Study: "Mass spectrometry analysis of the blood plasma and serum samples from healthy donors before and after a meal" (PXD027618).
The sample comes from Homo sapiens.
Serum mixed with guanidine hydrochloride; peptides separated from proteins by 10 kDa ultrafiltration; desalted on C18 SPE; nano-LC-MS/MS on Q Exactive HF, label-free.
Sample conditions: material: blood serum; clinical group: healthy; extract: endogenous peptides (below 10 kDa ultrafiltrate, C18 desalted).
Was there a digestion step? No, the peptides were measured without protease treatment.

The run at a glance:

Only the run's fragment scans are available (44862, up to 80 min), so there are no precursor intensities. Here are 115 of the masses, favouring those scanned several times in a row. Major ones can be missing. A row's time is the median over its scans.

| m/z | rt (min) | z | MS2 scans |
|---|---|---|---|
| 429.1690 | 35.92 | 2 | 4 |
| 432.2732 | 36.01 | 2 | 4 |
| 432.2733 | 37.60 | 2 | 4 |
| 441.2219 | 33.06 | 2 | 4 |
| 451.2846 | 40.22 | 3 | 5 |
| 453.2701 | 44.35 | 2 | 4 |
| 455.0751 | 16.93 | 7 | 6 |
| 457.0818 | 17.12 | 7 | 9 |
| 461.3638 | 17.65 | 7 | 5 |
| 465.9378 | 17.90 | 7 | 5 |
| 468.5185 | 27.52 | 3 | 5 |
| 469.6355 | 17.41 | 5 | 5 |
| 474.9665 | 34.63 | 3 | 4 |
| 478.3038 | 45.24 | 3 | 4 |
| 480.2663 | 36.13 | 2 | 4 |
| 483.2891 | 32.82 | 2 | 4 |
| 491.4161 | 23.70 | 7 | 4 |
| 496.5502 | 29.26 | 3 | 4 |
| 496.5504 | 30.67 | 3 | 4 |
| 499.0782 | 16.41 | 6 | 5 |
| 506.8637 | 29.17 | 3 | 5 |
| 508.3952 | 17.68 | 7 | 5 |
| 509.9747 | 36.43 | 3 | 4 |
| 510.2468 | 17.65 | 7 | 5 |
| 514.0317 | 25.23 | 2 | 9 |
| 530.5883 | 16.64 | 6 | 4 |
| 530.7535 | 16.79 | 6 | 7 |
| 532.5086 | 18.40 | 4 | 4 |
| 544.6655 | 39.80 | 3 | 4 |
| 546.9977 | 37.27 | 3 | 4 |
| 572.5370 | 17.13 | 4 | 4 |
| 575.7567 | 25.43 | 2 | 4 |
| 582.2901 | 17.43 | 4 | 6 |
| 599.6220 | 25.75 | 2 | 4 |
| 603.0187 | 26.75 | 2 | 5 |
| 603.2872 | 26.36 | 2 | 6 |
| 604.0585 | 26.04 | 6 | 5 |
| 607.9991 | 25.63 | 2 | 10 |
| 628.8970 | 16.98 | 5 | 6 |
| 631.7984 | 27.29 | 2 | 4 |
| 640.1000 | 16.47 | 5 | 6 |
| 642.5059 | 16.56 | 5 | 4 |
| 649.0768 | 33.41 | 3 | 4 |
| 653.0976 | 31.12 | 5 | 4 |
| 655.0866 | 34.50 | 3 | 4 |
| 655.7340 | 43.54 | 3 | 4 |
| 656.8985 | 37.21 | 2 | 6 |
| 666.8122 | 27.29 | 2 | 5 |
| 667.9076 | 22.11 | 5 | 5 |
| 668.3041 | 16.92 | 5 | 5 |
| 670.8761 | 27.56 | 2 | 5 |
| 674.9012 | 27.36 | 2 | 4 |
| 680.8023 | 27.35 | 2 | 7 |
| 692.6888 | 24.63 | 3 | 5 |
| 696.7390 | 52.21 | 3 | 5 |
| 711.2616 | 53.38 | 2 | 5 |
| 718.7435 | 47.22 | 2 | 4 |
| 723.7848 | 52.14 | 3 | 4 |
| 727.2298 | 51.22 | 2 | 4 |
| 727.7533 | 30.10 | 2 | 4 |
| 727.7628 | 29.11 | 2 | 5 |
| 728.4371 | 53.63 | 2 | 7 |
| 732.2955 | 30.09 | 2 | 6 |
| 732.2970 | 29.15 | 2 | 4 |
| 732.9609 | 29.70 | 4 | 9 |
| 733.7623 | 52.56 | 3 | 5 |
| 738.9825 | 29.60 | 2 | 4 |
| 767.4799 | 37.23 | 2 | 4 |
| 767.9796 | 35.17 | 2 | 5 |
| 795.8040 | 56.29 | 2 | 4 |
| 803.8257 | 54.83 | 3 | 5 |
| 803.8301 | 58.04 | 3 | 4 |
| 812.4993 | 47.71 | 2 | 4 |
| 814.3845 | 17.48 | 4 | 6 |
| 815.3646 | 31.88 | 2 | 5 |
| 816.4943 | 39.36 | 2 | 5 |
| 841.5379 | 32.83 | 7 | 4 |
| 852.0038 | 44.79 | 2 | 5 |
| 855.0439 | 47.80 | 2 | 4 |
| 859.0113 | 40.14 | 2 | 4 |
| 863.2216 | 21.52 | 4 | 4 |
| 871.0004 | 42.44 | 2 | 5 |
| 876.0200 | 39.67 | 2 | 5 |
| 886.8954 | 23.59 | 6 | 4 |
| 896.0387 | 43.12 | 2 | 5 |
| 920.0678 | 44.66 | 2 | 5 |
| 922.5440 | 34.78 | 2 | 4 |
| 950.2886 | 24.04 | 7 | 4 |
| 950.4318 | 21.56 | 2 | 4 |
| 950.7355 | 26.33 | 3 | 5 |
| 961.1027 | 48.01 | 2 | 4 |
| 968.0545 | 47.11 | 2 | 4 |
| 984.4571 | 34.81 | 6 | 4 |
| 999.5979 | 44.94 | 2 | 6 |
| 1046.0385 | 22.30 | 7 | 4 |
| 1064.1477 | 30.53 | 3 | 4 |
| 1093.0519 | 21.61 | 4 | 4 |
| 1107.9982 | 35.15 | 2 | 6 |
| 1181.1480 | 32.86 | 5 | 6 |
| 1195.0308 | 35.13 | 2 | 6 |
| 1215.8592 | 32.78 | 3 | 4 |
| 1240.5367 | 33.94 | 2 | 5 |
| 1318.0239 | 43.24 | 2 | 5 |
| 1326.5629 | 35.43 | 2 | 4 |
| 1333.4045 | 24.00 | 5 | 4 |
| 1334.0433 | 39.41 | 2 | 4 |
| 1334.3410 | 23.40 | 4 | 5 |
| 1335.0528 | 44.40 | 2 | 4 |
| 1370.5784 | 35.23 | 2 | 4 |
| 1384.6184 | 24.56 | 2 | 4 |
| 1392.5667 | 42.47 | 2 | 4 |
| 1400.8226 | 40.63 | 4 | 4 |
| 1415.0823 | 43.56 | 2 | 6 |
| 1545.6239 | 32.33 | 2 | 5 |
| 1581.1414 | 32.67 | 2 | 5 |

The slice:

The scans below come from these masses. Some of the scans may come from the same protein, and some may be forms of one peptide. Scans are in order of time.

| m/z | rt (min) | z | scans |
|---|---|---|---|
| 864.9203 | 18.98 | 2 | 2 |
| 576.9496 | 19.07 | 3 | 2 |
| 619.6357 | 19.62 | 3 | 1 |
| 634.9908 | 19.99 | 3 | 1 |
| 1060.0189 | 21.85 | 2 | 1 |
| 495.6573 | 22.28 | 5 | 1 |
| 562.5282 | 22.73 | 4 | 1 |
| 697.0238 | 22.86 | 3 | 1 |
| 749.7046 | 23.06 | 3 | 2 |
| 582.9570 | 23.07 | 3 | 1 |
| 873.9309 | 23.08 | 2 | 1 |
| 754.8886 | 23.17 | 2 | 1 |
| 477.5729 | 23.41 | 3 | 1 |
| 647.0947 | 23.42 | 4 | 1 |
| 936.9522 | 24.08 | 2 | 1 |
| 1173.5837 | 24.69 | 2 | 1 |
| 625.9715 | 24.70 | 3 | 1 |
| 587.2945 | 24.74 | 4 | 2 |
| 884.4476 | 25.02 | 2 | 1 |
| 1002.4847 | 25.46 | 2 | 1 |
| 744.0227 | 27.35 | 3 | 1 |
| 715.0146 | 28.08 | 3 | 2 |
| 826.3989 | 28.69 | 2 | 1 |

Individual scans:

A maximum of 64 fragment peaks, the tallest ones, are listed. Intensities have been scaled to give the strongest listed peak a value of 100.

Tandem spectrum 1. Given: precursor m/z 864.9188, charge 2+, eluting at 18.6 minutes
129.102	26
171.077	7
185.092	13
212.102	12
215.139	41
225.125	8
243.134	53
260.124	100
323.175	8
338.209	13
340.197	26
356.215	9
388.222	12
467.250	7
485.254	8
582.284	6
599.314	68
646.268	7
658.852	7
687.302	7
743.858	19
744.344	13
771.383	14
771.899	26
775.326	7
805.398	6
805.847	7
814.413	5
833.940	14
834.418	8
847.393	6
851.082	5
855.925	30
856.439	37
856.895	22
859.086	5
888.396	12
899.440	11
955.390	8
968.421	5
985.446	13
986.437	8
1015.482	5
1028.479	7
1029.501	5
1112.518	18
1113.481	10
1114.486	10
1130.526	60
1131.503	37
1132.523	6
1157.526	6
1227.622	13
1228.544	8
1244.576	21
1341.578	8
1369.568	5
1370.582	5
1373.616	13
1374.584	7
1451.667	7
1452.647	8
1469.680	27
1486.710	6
Best hit: EILESEEKGDPNKPSG
Estimated confidence: 99%
Other possibilities: none
Matched peaks: 260.124 is y3, 388.222 is y4, 599.314 is y6, 1157.526 is y11, 1244.576 is y12, 1373.616 is y13, 687.302 is y13 2+, 1486.710 is y14, 743.858 is y14 2+, 243.134 is b2, 356.215 is b3, 485.254 is b4, 1015.482 is b9, 1130.526 is b10, 582.284 is y6-NH3, 1469.680 is y14-NH3, 225.125 is b2-H2O, 338.209 is b3-H2O, 467.250 is b4-H2O, 1112.518 is b10-H2O, 1113.481 is b10-NH3, 215.139 is a2, 855.925 is prec-H2O 2+, 185.092 is int(PS), 212.102 is int(PN), 340.197 is int(PNK), 1114.486 is b10-NH3 isotope

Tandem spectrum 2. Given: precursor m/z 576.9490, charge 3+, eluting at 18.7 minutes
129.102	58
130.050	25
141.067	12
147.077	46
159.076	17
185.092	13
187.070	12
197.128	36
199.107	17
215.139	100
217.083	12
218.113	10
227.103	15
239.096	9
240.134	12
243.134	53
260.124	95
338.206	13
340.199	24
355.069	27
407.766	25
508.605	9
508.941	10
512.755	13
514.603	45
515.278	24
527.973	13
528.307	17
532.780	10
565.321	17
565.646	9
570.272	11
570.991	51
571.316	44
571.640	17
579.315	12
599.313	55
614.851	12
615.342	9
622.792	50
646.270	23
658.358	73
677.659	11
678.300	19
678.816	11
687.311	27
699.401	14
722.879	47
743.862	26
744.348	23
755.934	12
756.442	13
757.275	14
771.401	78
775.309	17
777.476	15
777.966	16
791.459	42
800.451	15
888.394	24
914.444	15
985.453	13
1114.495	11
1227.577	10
The same neutral mass as scan 1, at another charge and at about the same time. Recurring here: scan 1's b2, y3, y6, y13 2+ and y14 2+.
Best hit: EILESEEKGDPNKPSG
Estimated confidence: 90%
Other possibilities: none
Matched peaks: 260.124 is y3, 599.313 is y6, 622.792 is y12 2+, 687.311 is y13 2+, 743.862 is y14 2+, 243.134 is b2, 1227.577 is b11, 570.272 is y11-H2O 2+, 678.300 is y13-H2O 2+, 338.206 is b3-H2O, 215.139 is a2, 340.199 is int(PNK)

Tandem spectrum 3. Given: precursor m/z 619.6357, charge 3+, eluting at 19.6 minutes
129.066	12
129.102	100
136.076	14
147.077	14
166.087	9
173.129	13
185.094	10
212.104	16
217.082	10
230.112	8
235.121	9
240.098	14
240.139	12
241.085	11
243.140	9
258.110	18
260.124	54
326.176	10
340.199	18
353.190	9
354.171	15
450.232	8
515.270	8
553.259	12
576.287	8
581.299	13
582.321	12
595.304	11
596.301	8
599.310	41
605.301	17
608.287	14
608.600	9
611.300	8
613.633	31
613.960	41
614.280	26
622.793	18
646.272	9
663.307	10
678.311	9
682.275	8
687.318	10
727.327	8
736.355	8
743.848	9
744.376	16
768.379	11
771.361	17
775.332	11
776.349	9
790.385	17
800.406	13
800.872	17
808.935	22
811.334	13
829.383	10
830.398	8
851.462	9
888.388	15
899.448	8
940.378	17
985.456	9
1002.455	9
Relative to scan 2, the neutral mass is about 128.06 Da heavier. Shared peaks include that scan's y3, y6, y12 2+, y13 2+ and y14 2+.
Best hit: QEILESEEKGDPNKPSG
Estimated confidence: 99%
Other possibilities: none
Matched peaks: 260.124 is y3, 599.310 is y6, 771.361 is y8, 899.448 is y9, 450.232 is y9 2+, 622.793 is y12 2+, 687.318 is y13 2+, 743.848 is y14 2+, 800.406 is y15 2+, 258.110 is b2, 829.383 is b7, 678.311 is b12 2+, 581.299 is y6-H2O, 614.280 is y12-NH3 2+, 240.098 is b2-H2O, 241.085 is b2-NH3, 354.171 is b3-NH3, 595.304 is b5-H2O, 596.301 is b5-NH3, 790.385 is b14-H2O 2+, 230.112 is a2, 613.633 is prec-H2O 3+, 613.960 is prec-NH3 3+, 185.094 is int(PS), 212.104 is int(PN), 217.082 is int(ES), 340.199 is int(PNK)

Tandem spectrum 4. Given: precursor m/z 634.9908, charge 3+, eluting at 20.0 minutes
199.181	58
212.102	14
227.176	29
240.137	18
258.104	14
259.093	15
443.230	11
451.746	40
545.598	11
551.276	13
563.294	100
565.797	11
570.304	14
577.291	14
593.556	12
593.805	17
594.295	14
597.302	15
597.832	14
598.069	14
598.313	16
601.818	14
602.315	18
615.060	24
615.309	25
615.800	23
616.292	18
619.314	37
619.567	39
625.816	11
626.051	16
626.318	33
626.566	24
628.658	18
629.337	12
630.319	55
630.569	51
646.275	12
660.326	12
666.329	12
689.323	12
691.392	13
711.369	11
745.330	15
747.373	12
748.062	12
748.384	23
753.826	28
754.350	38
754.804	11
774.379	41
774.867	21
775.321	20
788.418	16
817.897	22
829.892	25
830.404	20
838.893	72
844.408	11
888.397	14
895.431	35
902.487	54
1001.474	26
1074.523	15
Best hit: ILESEEKGDPNKPSGFR
Estimated confidence: 99%
Other possibilities: none
Matched peaks: 563.294 is y5, 691.392 is y6, 902.487 is y8, 451.746 is y8 2+, 1074.523 is y10, 601.818 is y11 2+, 666.329 is y12 2+, 774.379 is y14 2+, 838.893 is y15 2+, 895.431 is y16 2+, 227.176 is b2, 1001.474 is b9, 788.418 is y7-NH3, 443.230 is y8-NH3 2+, 829.892 is y15-H2O 2+, 199.181 is a2, 602.315 is y11 2+ isotope

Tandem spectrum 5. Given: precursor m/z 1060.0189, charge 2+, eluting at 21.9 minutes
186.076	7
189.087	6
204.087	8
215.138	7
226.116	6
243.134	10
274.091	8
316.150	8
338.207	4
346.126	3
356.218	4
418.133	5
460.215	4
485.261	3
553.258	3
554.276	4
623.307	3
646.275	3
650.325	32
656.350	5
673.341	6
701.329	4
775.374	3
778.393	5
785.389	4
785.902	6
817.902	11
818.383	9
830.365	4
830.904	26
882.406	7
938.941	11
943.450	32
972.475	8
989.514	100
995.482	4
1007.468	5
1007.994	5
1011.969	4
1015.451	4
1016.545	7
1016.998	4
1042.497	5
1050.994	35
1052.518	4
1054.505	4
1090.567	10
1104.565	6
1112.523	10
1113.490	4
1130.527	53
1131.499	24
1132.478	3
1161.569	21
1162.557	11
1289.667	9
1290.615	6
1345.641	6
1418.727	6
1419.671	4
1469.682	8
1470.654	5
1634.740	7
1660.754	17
Against scan 2, this peptide measures about 390.20 Da heavier. The peaks in common include that scan's b2. Shifted by that mass, divided by the ion's charge: scan 2's y3 to 650.325 (y6 here), y6 to 989.514 (y9 here), y12 2+ to 817.902 (y15 2+ here), y13 2+ to 882.406 (y16 2+ here), y14 2+ to 938.941 (y17 2+ here).
Best hit: EILESEEKGDPNKPSGFRS
Estimated confidence: 99%
Other possibilities: none
Matched peaks: 650.325 is y6, 989.514 is y9, 1161.569 is y11, 1289.667 is y12, 1418.727 is y13, 817.902 is y15 2+, 882.406 is y16 2+, 938.941 is y17 2+, 995.482 is y18 2+, 243.134 is b2, 356.218 is b3, 485.261 is b4, 701.329 is b6, 830.365 is b7, 1130.527 is b10, 972.475 is y9-NH3, 338.207 is b3-H2O, 554.276 is b5-H2O, 1112.523 is b10-H2O, 1113.490 is b10-NH3, 775.374 is b14-NH3 2+, 818.383 is b15-H2O 2+, 215.138 is a2, 673.341 is a6, 1050.994 is prec-H2O 2+, 346.126 is int(ESE)

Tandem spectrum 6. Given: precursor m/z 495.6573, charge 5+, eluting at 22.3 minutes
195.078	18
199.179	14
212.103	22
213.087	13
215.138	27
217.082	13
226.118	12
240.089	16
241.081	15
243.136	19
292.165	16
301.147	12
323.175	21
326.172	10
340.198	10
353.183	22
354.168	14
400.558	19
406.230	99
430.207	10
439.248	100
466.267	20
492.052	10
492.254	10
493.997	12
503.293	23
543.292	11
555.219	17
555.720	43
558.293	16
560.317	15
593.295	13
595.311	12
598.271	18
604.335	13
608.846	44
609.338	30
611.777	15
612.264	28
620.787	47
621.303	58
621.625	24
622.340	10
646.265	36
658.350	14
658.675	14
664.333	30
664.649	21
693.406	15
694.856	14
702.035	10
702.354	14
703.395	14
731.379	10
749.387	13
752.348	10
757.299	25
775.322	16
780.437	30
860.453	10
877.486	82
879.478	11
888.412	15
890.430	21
Best hit: QEILESEEKGDPNKPSGFRSVK
Estimated confidence: 90%
Other possibilities: none
Matched peaks: 693.406 is y6, 780.437 is y7, 877.486 is y8, 439.248 is y8 2+, 503.293 is y9 2+, 560.317 is y10 2+, 608.846 is y11 2+, 406.230 is y11 3+, 694.856 is y13 2+, 664.333 is y18 3+, 702.035 is y19 3+, 860.453 is y8-NH3, 241.081 is b2-NH3, 353.183 is b3-H2O, 354.168 is b3-NH3, 466.267 is b4-H2O, 595.311 is b5-H2O, 620.787 is b11-H2O 2+, 492.052 is prec-H2O 5+, 492.254 is prec-NH3 5+, 212.103 is int(PN), 213.087 is int(DP), 215.138 is int(EI-CO), 217.082 is int(ES), 243.136 is int(EI), 340.198 is int(PNK)

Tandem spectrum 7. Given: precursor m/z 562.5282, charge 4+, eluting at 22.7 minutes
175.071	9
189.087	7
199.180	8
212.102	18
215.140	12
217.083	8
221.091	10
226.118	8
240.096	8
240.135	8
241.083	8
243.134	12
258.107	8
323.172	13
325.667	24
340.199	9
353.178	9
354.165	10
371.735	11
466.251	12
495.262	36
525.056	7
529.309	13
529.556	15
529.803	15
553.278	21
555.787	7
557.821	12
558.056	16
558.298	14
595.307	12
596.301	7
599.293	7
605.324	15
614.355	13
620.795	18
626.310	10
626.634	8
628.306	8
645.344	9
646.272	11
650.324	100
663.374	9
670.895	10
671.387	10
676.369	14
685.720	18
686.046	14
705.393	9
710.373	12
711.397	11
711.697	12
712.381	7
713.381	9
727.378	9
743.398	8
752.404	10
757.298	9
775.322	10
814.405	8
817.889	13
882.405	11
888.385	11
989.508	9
Relative to scan 5, this peptide measures about 128.06 Da heavier. The peaks in common include scan 5's y6, y9, y15 2+ and y16 2+.
Best hit: QEILESEEKGDPNKPSGFRS
Estimated confidence: 90%
Other possibilities: none
Matched peaks: 553.278 is y5, 650.324 is y6, 325.667 is y6 2+, 989.508 is y9, 495.262 is y9 2+, 645.344 is y12 2+, 817.889 is y15 2+, 882.405 is y16 2+, 626.310 is y17 3+, 258.107 is b2, 240.096 is b2-H2O, 241.083 is b2-NH3, 353.178 is b3-H2O, 354.165 is b3-NH3, 595.307 is b5-H2O, 596.301 is b5-NH3, 620.795 is b11-H2O 2+, 340.199 is int(PNK)

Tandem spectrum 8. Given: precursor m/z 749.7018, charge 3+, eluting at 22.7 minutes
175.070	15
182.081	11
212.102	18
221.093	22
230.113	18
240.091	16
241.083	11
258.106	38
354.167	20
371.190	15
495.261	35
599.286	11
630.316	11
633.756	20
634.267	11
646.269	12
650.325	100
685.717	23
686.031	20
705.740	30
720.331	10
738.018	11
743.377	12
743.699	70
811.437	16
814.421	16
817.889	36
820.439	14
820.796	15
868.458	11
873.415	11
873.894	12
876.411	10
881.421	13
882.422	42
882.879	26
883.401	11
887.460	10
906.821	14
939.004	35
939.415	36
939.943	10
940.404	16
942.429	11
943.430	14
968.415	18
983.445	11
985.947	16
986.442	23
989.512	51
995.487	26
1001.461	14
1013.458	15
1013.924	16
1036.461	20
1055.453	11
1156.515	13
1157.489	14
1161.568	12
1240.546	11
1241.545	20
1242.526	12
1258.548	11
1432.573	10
The same neutral mass as scan 7, in a different charge state and at about the same time. Shared peaks include that scan's b2, y6, y9, y9 2+, y15 2+ and y16 2+.
Best hit: QEILESEEKGDPNKPSGFRS
Estimated confidence: 90%
Other possibilities: none
Matched peaks: 650.325 is y6, 989.512 is y9, 495.261 is y9 2+, 1161.568 is y11, 817.889 is y15 2+, 882.422 is y16 2+, 995.487 is y18 2+, 258.106 is b2, 371.190 is b3, 873.415 is y16-H2O 2+, 873.894 is y16-NH3 2+, 241.083 is b2-NH3, 354.167 is b3-NH3, 1240.546 is b11-H2O, 1241.545 is b11-NH3, 230.113 is a2, 743.699 is prec-H2O 3+, 212.102 is int(PN)

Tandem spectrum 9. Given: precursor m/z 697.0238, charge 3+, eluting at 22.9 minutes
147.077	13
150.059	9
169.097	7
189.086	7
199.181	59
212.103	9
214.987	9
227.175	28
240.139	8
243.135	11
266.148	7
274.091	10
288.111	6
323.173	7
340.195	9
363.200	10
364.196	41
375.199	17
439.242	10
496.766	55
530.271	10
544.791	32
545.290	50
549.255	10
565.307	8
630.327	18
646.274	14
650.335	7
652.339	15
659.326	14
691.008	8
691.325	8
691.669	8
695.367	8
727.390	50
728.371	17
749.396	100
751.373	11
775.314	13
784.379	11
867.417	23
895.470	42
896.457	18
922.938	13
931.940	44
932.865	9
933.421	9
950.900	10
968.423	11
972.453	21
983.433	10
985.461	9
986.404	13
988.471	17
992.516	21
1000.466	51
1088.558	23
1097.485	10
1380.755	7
Against scan 4, the neutral mass is about 186.10 Da heavier. Shared peaks include scan 4's b2. Moved by the same mass, divided by the ion's charge: scan 4's y5 to 749.396 (y7 here), y8 2+ to 544.791 (y10 2+ here), y14 2+ to 867.417 (y16 2+ here), y15 2+ to 931.940 (y17 2+ here), y16 2+ to 988.471 (y18 2+ here).
Best hit: ILESEEKGDPNKPSGFRSV
Estimated confidence: 90%
Other possibilities: none
Matched peaks: 565.307 is y5, 652.339 is y6, 749.396 is y7, 375.199 is y7 2+, 439.242 is y8 2+, 1088.558 is y10, 544.791 is y10 2+, 867.417 is y16 2+, 931.940 is y17 2+, 988.471 is y18 2+, 659.326 is y18 3+, 227.175 is b2, 922.938 is y17-H2O 2+, 199.181 is a2, 691.008 is prec-H2O 3+, 340.195 is int(PNK)

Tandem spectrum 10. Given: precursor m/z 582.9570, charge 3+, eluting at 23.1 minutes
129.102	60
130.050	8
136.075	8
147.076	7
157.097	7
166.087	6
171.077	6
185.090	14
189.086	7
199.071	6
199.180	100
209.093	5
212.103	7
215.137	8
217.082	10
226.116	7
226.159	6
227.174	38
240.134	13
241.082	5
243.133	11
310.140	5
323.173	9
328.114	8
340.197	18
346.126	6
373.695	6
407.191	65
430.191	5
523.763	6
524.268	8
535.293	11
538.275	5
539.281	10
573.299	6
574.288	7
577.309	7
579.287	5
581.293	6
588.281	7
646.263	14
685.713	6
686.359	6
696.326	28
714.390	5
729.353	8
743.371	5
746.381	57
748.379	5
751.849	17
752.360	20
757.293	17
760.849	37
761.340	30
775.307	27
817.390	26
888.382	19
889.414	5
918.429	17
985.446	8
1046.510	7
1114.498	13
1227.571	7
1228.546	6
Compared with scan 4, this peptide measures about 156.10 Da lighter. Shared peaks include scan 4's b2. Shifted by that mass, divided by the ion's charge: that scan's y5 to 407.191 (y4 here), y6 to 535.293 (y5 here), y8 to 746.381 (y7 here), y8 2+ to 373.695 (y7 2+ here), y10 to 918.429 (y9 here).
Best hit: ILESEEKGDPNKPSGF
Estimated confidence: 99%
Other possibilities: none
Matched peaks: 166.087 is y1, 310.140 is y3, 407.191 is y4, 535.293 is y5, 746.381 is y7, 373.695 is y7 2+, 918.429 is y9, 1046.510 is y10, 523.763 is y10 2+, 588.281 is y11 2+, 696.326 is y13 2+, 760.849 is y14 2+, 817.390 is y15 2+, 227.174 is b2, 729.353 is y7-NH3, 579.287 is y11-H2O 2+, 751.849 is y14-H2O 2+, 199.180 is a2, 157.097 is int(PS-CO), 185.090 is int(PS), 189.086 is int(ES-CO), 199.071 is int(ES-H2O), 212.103 is int(PN), 215.137 is int(LE-CO), 217.082 is int(ES), 243.133 is int(LE), 328.114 is int(ESE-H2O), 340.197 is int(PNK), 346.126 is int(ESE), 430.191 is int(EKGD), 524.268 is y10 2+ isotope

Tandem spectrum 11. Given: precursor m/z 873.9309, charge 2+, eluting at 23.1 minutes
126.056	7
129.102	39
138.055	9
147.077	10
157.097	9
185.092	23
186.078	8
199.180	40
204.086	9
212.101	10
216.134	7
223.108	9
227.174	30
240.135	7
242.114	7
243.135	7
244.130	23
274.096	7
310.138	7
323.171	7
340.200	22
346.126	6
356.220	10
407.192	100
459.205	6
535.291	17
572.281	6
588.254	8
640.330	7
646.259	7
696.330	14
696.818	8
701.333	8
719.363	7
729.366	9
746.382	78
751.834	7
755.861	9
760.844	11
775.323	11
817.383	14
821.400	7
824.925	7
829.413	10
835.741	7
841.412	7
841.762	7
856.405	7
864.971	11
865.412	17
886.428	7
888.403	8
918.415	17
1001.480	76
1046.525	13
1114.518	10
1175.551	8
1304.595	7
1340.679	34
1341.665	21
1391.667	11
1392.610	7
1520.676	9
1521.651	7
Same neutral mass as scan 10, at another charge and at about the same time. The peaks in common include scan 10's y4, y5, y7, y9, y10, y13 2+, y14 2+ and y15 2+.
Best hit: ILESEEKGDPNKPSGF
Estimated confidence: 99%
Other possibilities: none
Matched peaks: 223.108 is y2, 310.138 is y3, 407.192 is y4, 535.291 is y5, 746.382 is y7, 918.415 is y9, 1046.525 is y10, 1175.551 is y11, 1304.595 is y12, 1391.667 is y13, 696.330 is y13 2+, 1520.676 is y14, 760.844 is y14 2+, 817.383 is y15 2+, 227.174 is b2, 356.220 is b3, 701.333 is b6, 1001.480 is b9, 1340.679 is b12, 719.363 is b13 2+, 729.366 is y7-NH3, 751.834 is y14-H2O 2+, 199.180 is a2, 865.412 is prec-NH3 2+, 157.097 is int(PS-CO), 185.092 is int(PS), 212.101 is int(PN), 242.114 is int(PSG), 243.135 is int(LE), 340.200 is int(PNK), 346.126 is int(ESE), 459.205 is int(LESE)

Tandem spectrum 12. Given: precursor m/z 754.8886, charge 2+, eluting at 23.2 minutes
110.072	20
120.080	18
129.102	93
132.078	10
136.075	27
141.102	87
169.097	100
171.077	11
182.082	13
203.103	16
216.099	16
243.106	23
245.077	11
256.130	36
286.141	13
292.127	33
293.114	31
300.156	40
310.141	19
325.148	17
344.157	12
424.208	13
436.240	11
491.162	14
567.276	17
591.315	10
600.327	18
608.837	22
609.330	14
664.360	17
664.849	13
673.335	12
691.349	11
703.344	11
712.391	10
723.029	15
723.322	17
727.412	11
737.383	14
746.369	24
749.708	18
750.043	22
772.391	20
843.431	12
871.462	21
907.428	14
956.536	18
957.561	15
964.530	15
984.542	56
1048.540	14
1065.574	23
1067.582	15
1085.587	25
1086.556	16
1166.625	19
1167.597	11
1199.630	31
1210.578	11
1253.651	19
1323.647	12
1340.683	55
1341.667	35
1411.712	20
Best hit: PASSTTARVITNQY
Estimated confidence: 99%
Other possibilities: none
Matched peaks: 182.082 is y1, 310.141 is y2, 737.383 is y6, 964.530 is y8, 1065.574 is y9, 1166.625 is y10, 1253.651 is y11, 1340.683 is y12, 1411.712 is y13, 169.097 is b2, 256.130 is b3, 772.391 is b8, 871.462 is b9, 436.240 is b9 2+, 984.542 is b10, 1085.587 is b11, 1199.630 is b12, 600.327 is b12 2+, 664.360 is b13 2+, 292.127 is y2-H2O, 293.114 is y2-NH3, 1048.540 is y9-NH3, 1323.647 is y12-NH3, 325.148 is b4-H2O, 1067.582 is b11-H2O, 591.315 is b12-H2O 2+, 141.102 is a2, 746.369 is prec-NH3 2+, 203.103 is int(TT), 216.099 is int(TN), 344.157 is int(TNQ), 136.075 is immonium Y

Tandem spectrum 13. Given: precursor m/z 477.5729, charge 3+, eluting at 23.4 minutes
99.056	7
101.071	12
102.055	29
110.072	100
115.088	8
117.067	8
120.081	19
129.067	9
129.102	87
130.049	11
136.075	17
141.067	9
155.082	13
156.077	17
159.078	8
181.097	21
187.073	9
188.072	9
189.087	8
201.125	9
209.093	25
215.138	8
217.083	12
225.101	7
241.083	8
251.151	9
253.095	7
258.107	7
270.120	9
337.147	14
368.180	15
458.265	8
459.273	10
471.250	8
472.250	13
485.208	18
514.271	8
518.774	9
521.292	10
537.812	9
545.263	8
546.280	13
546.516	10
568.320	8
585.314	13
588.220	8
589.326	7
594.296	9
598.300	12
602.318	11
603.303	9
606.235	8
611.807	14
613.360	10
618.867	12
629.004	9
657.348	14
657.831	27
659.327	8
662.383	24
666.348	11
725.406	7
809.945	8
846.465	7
Best hit: EPQEVLHIGSAHN
Estimated confidence: 90%
Other possibilities: none
Matched peaks: 270.120 is y2, 485.208 is y5, 598.300 is y6, 368.180 is y7 2+, 253.095 is y2-NH3, 594.296 is y11-NH3 2+, 209.093 is b2-H2O, 337.147 is b3-H2O, 102.055 is a1, 101.071 is immonium Q, 110.072 is immonium H

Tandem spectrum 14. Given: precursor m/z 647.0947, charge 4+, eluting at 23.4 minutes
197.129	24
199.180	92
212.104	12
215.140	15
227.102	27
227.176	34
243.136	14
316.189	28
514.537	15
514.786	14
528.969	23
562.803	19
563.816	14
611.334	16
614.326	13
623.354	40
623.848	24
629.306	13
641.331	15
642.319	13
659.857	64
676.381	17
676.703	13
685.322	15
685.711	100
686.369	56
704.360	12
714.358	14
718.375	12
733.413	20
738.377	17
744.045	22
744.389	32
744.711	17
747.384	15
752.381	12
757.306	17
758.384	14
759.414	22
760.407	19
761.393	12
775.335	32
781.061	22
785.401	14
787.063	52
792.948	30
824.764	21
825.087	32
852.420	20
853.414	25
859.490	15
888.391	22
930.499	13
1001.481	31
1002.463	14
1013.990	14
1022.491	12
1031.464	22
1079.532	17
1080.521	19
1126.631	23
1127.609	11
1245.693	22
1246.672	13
Relative to scan 9, the neutral mass is about 496.30 Da heavier. Recurring here: scan 9's b2. Shifted by that mass, divided by the ion's charge: scan 9's y7 to 1245.693 (y12 here), y7 2+ to 623.354 (y12 2+ here), y10 2+ to 792.948 (y15 2+ here), y18 3+ to 824.764 (y23 3+ here).
Best hit: ILESEEKGDPNKPSGFRSVKAPVT
Estimated confidence: 90%
Other possibilities: none
Matched peaks: 316.189 is y3, 1245.693 is y12, 623.354 is y12 2+, 792.948 is y15 2+, 528.969 is y15 3+, 787.063 is y22 3+, 824.764 is y23 3+, 227.176 is b2, 1001.481 is b9, 1080.521 is b10-H2O, 199.180 is a2

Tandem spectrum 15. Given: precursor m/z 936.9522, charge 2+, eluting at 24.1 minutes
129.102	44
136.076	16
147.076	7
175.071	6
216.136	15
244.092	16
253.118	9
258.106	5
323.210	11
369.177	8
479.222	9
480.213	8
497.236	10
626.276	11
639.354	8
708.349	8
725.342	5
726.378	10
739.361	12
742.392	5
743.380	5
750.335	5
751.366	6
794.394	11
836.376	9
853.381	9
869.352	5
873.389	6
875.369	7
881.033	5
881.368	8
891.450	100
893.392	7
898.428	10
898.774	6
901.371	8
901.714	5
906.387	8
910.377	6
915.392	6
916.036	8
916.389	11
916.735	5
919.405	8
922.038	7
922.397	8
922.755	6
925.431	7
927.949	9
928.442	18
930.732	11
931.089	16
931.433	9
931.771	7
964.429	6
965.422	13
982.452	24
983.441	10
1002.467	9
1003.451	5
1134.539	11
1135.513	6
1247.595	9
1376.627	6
Best hit: [-17.0265]-QEKQELNEPPKQSTSF
Estimated confidence: 90%
Other possibilities: none
Matched peaks: 253.118 is y2, 794.394 is y7, 891.450 is y8, 1134.539 is y10, 369.177 is b3, 497.236 is b4, 626.276 is b5, 739.361 is b6, 982.452 is b8, 479.222 is b4-H2O, 480.213 is b4-NH3, 836.376 is b7-NH3, 964.429 is b8-H2O, 965.422 is b8-NH3, 708.349 is b12-NH3 2+, 751.366 is b13-H2O 2+, 927.949 is prec-H2O 2+, 928.442 is prec-NH3 2+, 244.092 is int(NE), 258.106 is int(QE), 323.210 is int(PPK)

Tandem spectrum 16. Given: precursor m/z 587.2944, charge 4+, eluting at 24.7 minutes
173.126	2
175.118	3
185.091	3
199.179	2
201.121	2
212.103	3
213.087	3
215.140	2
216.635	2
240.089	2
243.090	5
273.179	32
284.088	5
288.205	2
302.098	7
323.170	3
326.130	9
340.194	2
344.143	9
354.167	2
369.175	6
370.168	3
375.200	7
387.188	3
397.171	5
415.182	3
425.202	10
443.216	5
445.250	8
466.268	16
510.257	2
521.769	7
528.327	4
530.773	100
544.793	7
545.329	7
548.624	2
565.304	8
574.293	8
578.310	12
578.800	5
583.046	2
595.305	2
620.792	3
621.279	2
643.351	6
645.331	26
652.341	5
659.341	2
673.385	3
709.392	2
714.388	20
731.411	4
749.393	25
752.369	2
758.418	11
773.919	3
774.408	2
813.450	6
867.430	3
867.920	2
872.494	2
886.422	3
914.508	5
Against scan 7, the neutral mass is about 99.06 Da heavier. Moved by the same mass, divided by the ion's charge: scan 7's y5 to 652.341 (y6 here), y6 to 749.393 (y7 here), y6 2+ to 375.200 (y7 2+ here), y9 2+ to 544.793 (y10 2+ here), y15 2+ to 867.430 (y16 2+ here).
Best hit: QEILESEEKGDPNKPSGFRSV
Estimated confidence: 90%
Other possibilities: none
Matched peaks: 565.304 is y5, 652.341 is y6, 749.393 is y7, 375.200 is y7 2+, 544.793 is y10 2+, 867.430 is y16 2+, 659.341 is y18 3+, 354.167 is b3-NH3, 466.268 is b4-H2O, 595.305 is b5-H2O, 620.792 is b11-H2O 2+, 621.279 is b11-NH3 2+, 583.046 is prec-NH3 4+

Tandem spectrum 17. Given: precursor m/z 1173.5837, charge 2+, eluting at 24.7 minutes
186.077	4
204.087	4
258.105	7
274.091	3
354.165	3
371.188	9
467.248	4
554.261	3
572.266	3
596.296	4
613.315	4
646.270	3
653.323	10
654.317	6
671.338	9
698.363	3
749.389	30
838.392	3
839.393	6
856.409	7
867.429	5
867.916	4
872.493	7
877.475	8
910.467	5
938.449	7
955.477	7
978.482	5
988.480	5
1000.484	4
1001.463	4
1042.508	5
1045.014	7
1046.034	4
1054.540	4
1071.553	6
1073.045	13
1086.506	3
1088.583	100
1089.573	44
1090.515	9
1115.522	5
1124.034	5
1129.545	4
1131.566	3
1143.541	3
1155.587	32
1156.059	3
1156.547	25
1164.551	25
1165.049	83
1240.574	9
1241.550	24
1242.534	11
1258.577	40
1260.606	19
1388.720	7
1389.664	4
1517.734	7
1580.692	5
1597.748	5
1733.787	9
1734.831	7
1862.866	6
Compared with scan 7, the neutral mass is about 99.07 Da heavier. Shared peaks include that scan's b2. Shifted by that mass, divided by the ion's charge: that scan's y6 to 749.389 (y7 here), y9 to 1088.583 (y10 here), y15 2+ to 867.429 (y16 2+ here).
Best hit: QEILESEEKGDPNKPSGFRSV
Estimated confidence: 90%
Other possibilities: none
Matched peaks: 749.389 is y7, 877.475 is y8, 1088.583 is y10, 1260.606 is y12, 1388.720 is y13, 1517.734 is y14, 867.429 is y16 2+, 1862.866 is y17, 988.480 is y18 2+, 1045.014 is y19 2+, 258.105 is b2, 371.188 is b3, 613.315 is b5, 1086.506 is b9, 1143.541 is b10, 572.266 is b10 2+, 1258.577 is b11, 1597.748 is b14, 1071.553 is y10-NH3, 354.165 is b3-NH3, 467.248 is b4-NH3, 596.296 is b5-NH3, 1240.574 is b11-H2O, 1241.550 is b11-NH3, 839.393 is b15-NH3 2+, 1164.551 is prec-H2O 2+, 1165.049 is prec-NH3 2+

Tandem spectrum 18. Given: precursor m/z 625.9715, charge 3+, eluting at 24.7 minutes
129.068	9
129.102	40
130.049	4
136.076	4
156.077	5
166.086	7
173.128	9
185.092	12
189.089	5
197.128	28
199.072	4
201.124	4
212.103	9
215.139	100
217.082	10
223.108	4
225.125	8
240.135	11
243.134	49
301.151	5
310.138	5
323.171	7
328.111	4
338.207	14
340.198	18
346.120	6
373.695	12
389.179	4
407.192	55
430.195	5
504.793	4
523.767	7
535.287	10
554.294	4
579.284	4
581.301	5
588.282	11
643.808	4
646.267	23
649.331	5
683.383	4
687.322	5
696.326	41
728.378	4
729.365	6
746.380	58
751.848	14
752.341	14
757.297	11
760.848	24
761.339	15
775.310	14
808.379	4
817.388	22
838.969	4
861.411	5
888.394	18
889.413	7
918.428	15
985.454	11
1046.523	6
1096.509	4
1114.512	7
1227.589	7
Against scan 10, the neutral mass is about 129.04 Da heavier. Shared peaks include that scan's y7 2+, y9, y10, y10 2+, y11 2+, y13 2+, y14 2+ and y15 2+.
Best hit: EILESEEKGDPNKPSGF
Estimated confidence: 99%
Other possibilities: none
Matched peaks: 166.086 is y1, 223.108 is y2, 310.138 is y3, 407.192 is y4, 535.287 is y5, 649.331 is y6, 746.380 is y7, 373.695 is y7 2+, 861.411 is y8, 918.428 is y9, 1046.523 is y10, 523.767 is y10 2+, 588.282 is y11 2+, 696.326 is y13 2+, 760.848 is y14 2+, 817.388 is y15 2+, 243.134 is b2, 389.179 is y4-H2O, 728.378 is y7-H2O, 579.284 is y11-H2O 2+, 643.808 is y12-H2O 2+, 687.322 is y13-H2O 2+, 751.848 is y14-H2O 2+, 752.341 is y14-NH3 2+, 808.379 is y15-H2O 2+, 225.125 is b2-H2O, 338.207 is b3-H2O, 215.139 is a2, 185.092 is int(PS), 199.072 is int(ES-H2O), 212.103 is int(PN), 217.082 is int(ES), 301.151 is int(KGD), 340.198 is int(PNK), 430.195 is int(EKGD), 581.301 is int(PNKPSG)

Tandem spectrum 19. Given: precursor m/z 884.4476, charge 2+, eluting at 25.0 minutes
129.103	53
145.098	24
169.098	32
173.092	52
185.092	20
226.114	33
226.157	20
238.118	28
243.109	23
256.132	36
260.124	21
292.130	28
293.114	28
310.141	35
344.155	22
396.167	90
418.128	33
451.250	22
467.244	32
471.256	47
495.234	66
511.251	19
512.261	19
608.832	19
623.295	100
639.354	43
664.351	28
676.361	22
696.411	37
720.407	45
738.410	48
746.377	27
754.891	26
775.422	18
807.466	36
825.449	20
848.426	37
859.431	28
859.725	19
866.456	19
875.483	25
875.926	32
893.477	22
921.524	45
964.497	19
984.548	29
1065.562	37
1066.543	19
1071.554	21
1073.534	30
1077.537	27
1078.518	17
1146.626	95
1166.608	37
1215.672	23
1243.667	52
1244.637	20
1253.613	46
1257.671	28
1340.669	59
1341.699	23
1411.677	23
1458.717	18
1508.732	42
Compared with scan 12, this peptide measures about 259.12 Da heavier. The peaks in common include that scan's y2, y9, y10 and y12. Moved by the same mass: that scan's b10 to 1243.667 (b13 here).
Best hit: TASPASSTTARVITNQY
Estimated confidence: 99%
Other possibilities: none
Matched peaks: 310.141 is y2, 893.477 is y7, 1065.562 is y9, 1166.608 is y10, 1340.669 is y12, 754.891 is y14 2+, 173.092 is b2, 260.124 is b3, 1243.667 is b13, 292.130 is y2-H2O, 293.114 is y2-NH3, 875.483 is y7-H2O, 746.377 is y14-NH3 2+, 664.351 is b14-NH3 2+, 145.098 is a2, 1215.672 is a13, 875.926 is prec-NH3 2+, 344.155 is int(TNQ)

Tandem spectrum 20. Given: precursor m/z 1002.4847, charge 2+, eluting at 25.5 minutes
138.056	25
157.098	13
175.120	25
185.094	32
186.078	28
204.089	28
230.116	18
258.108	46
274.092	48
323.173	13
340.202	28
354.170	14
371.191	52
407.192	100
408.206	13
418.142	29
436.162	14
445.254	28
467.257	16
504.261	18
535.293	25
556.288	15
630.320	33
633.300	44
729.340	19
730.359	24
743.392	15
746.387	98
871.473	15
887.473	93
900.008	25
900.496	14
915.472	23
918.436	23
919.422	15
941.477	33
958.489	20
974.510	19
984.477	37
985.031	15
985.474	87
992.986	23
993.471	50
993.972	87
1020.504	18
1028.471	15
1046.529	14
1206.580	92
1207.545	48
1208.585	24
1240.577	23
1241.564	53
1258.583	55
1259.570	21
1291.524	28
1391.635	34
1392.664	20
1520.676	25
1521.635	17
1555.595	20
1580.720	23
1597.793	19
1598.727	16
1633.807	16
Relative to scan 18, the neutral mass is about 128.06 Da heavier. Shared peaks include scan 18's y4, y5, y7, y9 and y10. Moved by the same mass: scan 18's b2 to 371.191 (b3 here).
Best hit: QEILESEEKGDPNKPSGF
Estimated confidence: 99%
Other possibilities: none
Matched peaks: 407.192 is y4, 535.293 is y5, 746.387 is y7, 918.436 is y9, 1046.529 is y10, 1391.635 is y13, 1520.676 is y14, 258.108 is b2, 371.191 is b3, 1258.583 is b11, 1597.793 is b14, 354.170 is b3-NH3, 467.257 is b4-NH3, 1240.577 is b11-H2O, 1241.564 is b11-NH3, 1580.720 is b14-NH3, 230.116 is a2, 993.471 is prec-H2O 2+, 993.972 is prec-NH3 2+, 340.202 is int(PNK)

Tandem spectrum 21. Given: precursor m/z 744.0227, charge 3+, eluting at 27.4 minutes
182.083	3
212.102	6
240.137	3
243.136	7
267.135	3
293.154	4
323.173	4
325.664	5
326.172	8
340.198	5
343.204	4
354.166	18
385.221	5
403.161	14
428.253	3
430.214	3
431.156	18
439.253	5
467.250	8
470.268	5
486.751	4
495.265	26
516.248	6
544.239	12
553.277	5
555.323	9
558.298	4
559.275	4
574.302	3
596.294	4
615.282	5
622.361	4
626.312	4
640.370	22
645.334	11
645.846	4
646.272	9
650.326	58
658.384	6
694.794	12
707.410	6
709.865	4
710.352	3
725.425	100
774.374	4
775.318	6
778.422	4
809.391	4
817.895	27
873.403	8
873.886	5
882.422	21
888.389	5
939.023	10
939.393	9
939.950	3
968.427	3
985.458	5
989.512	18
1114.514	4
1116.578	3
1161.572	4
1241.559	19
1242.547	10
Relative to scan 8, this peptide measures about 17.04 Da lighter. Shared peaks include scan 8's y6, y9, y9 2+, y11, y15 2+ and y16 2+.
Best hit: [-17.0265]-QEILESEEKGDPNKPSGFRS
Estimated confidence: 99%
Other possibilities: none
Matched peaks: 553.277 is y5, 650.326 is y6, 325.664 is y6 2+, 778.422 is y7, 989.512 is y9, 495.265 is y9 2+, 1161.572 is y11, 645.334 is y12 2+, 709.865 is y13 2+, 774.374 is y14 2+, 817.895 is y15 2+, 882.422 is y16 2+, 626.312 is y17 3+, 354.166 is b3, 467.250 is b4, 596.294 is b5, 1241.559 is b11, 486.751 is y9-NH3 2+, 809.391 is y15-NH3 2+, 873.403 is y16-H2O 2+, 873.886 is y16-NH3 2+, 326.172 is a3, 439.253 is a4, 212.102 is int(PN), 243.136 is int(EI), 340.198 is int(PNK)

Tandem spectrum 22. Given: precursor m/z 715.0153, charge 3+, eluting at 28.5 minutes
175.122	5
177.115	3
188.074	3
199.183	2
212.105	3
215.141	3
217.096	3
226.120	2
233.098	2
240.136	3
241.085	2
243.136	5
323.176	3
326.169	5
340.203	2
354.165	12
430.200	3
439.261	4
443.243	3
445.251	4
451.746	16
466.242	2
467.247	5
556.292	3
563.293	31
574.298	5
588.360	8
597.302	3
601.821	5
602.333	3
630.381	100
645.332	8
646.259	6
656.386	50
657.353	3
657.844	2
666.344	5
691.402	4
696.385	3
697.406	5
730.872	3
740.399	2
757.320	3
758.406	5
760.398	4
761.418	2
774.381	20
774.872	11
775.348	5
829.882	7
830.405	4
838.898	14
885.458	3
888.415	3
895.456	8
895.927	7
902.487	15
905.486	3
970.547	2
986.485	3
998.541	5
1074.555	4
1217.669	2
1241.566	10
Relative to scan 21, this peptide measures about 87.02 Da lighter. Recurring here: that scan's b3, b4 and b11. Shifted by that mass, divided by the ion's charge: scan 21's y6 to 563.293 (y5 here), y7 to 691.402 (y6 here), y9 to 902.487 (y8 here), y9 2+ to 451.746 (y8 2+ here), y11 to 1074.555 (y10 here).
Best hit: [-17.0265]-QEILESEEKGDPNKPSGFR
Estimated confidence: 99%
Other possibilities: none
Matched peaks: 175.122 is y1, 466.242 is y4, 563.293 is y5, 691.402 is y6, 902.487 is y8, 451.746 is y8 2+, 1074.555 is y10, 601.821 is y11 2+, 666.344 is y12 2+, 730.872 is y13 2+, 774.381 is y14 2+, 838.898 is y15 2+, 895.456 is y16 2+, 597.302 is y16 3+, 241.085 is b2, 354.165 is b3, 467.247 is b4, 1241.566 is b11, 885.458 is y8-NH3, 443.243 is y8-NH3 2+, 829.882 is y15-H2O 2+, 830.405 is b15-H2O 2+, 326.169 is a3, 340.203 is int(PNK)

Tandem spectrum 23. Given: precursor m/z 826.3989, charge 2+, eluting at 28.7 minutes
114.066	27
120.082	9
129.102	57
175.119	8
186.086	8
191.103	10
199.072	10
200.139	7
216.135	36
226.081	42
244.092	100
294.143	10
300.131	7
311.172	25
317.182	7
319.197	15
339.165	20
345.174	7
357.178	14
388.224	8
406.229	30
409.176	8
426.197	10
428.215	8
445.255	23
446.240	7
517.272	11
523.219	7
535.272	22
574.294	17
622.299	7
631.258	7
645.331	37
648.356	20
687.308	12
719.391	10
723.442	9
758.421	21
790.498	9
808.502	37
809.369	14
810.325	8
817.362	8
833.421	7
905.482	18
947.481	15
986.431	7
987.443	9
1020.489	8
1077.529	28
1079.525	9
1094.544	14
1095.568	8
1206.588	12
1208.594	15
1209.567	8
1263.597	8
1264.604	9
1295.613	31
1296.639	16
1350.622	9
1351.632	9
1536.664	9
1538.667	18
Best hit: ENISNFNNALESKTA
Estimated confidence: 99%
Other possibilities: none
Matched peaks: 191.103 is y2, 319.197 is y3, 406.229 is y4, 535.272 is y5, 648.356 is y6, 719.391 is y7, 833.421 is y8, 947.481 is y9, 1094.544 is y10, 1208.594 is y11, 1295.613 is y12, 244.092 is b2, 357.178 is b3, 388.224 is y4-H2O, 1077.529 is y10-NH3, 226.081 is b2-H2O, 339.165 is b3-H2O, 426.197 is b4-H2O, 687.308 is b6-H2O, 986.431 is b9-H2O, 186.086 is int(NA), 216.135 is int(SK), 300.131 is int(NNA), 317.182 is int(SKT), 345.174 is int(ESK), 428.215 is int(NALE), 120.082 is immonium F, 987.443 is b9-H2O isotope

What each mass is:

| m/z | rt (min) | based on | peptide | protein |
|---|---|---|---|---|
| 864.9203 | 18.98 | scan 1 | EILESEEKGDPNKPSG | PDLIM1 |
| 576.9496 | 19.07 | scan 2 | EILESEEKGDPNKPSG | PDLIM1 |
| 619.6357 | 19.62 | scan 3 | QEILESEEKGDPNKPSG | PDLIM1 |
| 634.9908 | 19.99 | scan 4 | ILESEEKGDPNKPSGFR | PDLIM1 |
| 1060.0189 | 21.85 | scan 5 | EILESEEKGDPNKPSGFRS | PDLIM1 |
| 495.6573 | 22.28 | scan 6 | QEILESEEKGDPNKPSGFRSVK | PDLIM1 |
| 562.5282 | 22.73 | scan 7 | QEILESEEKGDPNKPSGFRS | PDLIM1 |
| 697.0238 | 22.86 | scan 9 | ILESEEKGDPNKPSGFRSV | PDLIM1 |
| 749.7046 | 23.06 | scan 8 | QEILESEEKGDPNKPSGFRS | PDLIM1 |
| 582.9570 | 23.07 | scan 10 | ILESEEKGDPNKPSGF | PDLIM1 |
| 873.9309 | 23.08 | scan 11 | ILESEEKGDPNKPSGF | PDLIM1 |
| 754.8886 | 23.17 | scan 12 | PASSTTARVITNQY | PDLIM1 |
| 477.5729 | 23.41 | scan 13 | EPQEVLHIGSAHN | PDLIM1 |
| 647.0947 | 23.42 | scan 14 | ILESEEKGDPNKPSGFRSVKAPVT | PDLIM1 |
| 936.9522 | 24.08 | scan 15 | [-17.0265]-QEKQELNEPPKQSTSF | PDLIM1 |
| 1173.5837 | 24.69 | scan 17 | QEILESEEKGDPNKPSGFRSV | PDLIM1 |
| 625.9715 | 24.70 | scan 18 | EILESEEKGDPNKPSGF | PDLIM1 |
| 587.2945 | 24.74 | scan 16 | QEILESEEKGDPNKPSGFRSV | PDLIM1 |
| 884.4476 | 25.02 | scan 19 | TASPASSTTARVITNQY | PDLIM1 |
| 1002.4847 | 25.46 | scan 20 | QEILESEEKGDPNKPSGF | PDLIM1 |
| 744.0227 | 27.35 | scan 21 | [-17.0265]-QEILESEEKGDPNKPSGFRS | PDLIM1 |
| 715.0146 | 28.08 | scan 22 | [-17.0265]-QEILESEEKGDPNKPSGFR | PDLIM1 |
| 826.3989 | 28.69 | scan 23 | ENISNFNNALESKTA | PDLIM1 |

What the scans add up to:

- Scans 1, 2, 3, 4, 5, 6, 7, 8, 9, 10, 11, 12, 13, 14, 15, 16, 17, 18, 19, 20, 21, 22 and 23: 18 peptides of PDZ and LIM domain protein 1 (PDLIM1, O00151). These scans cover residues 109-121, 128-144, 154-168, 201-216 and 220-245 of its 329 residues.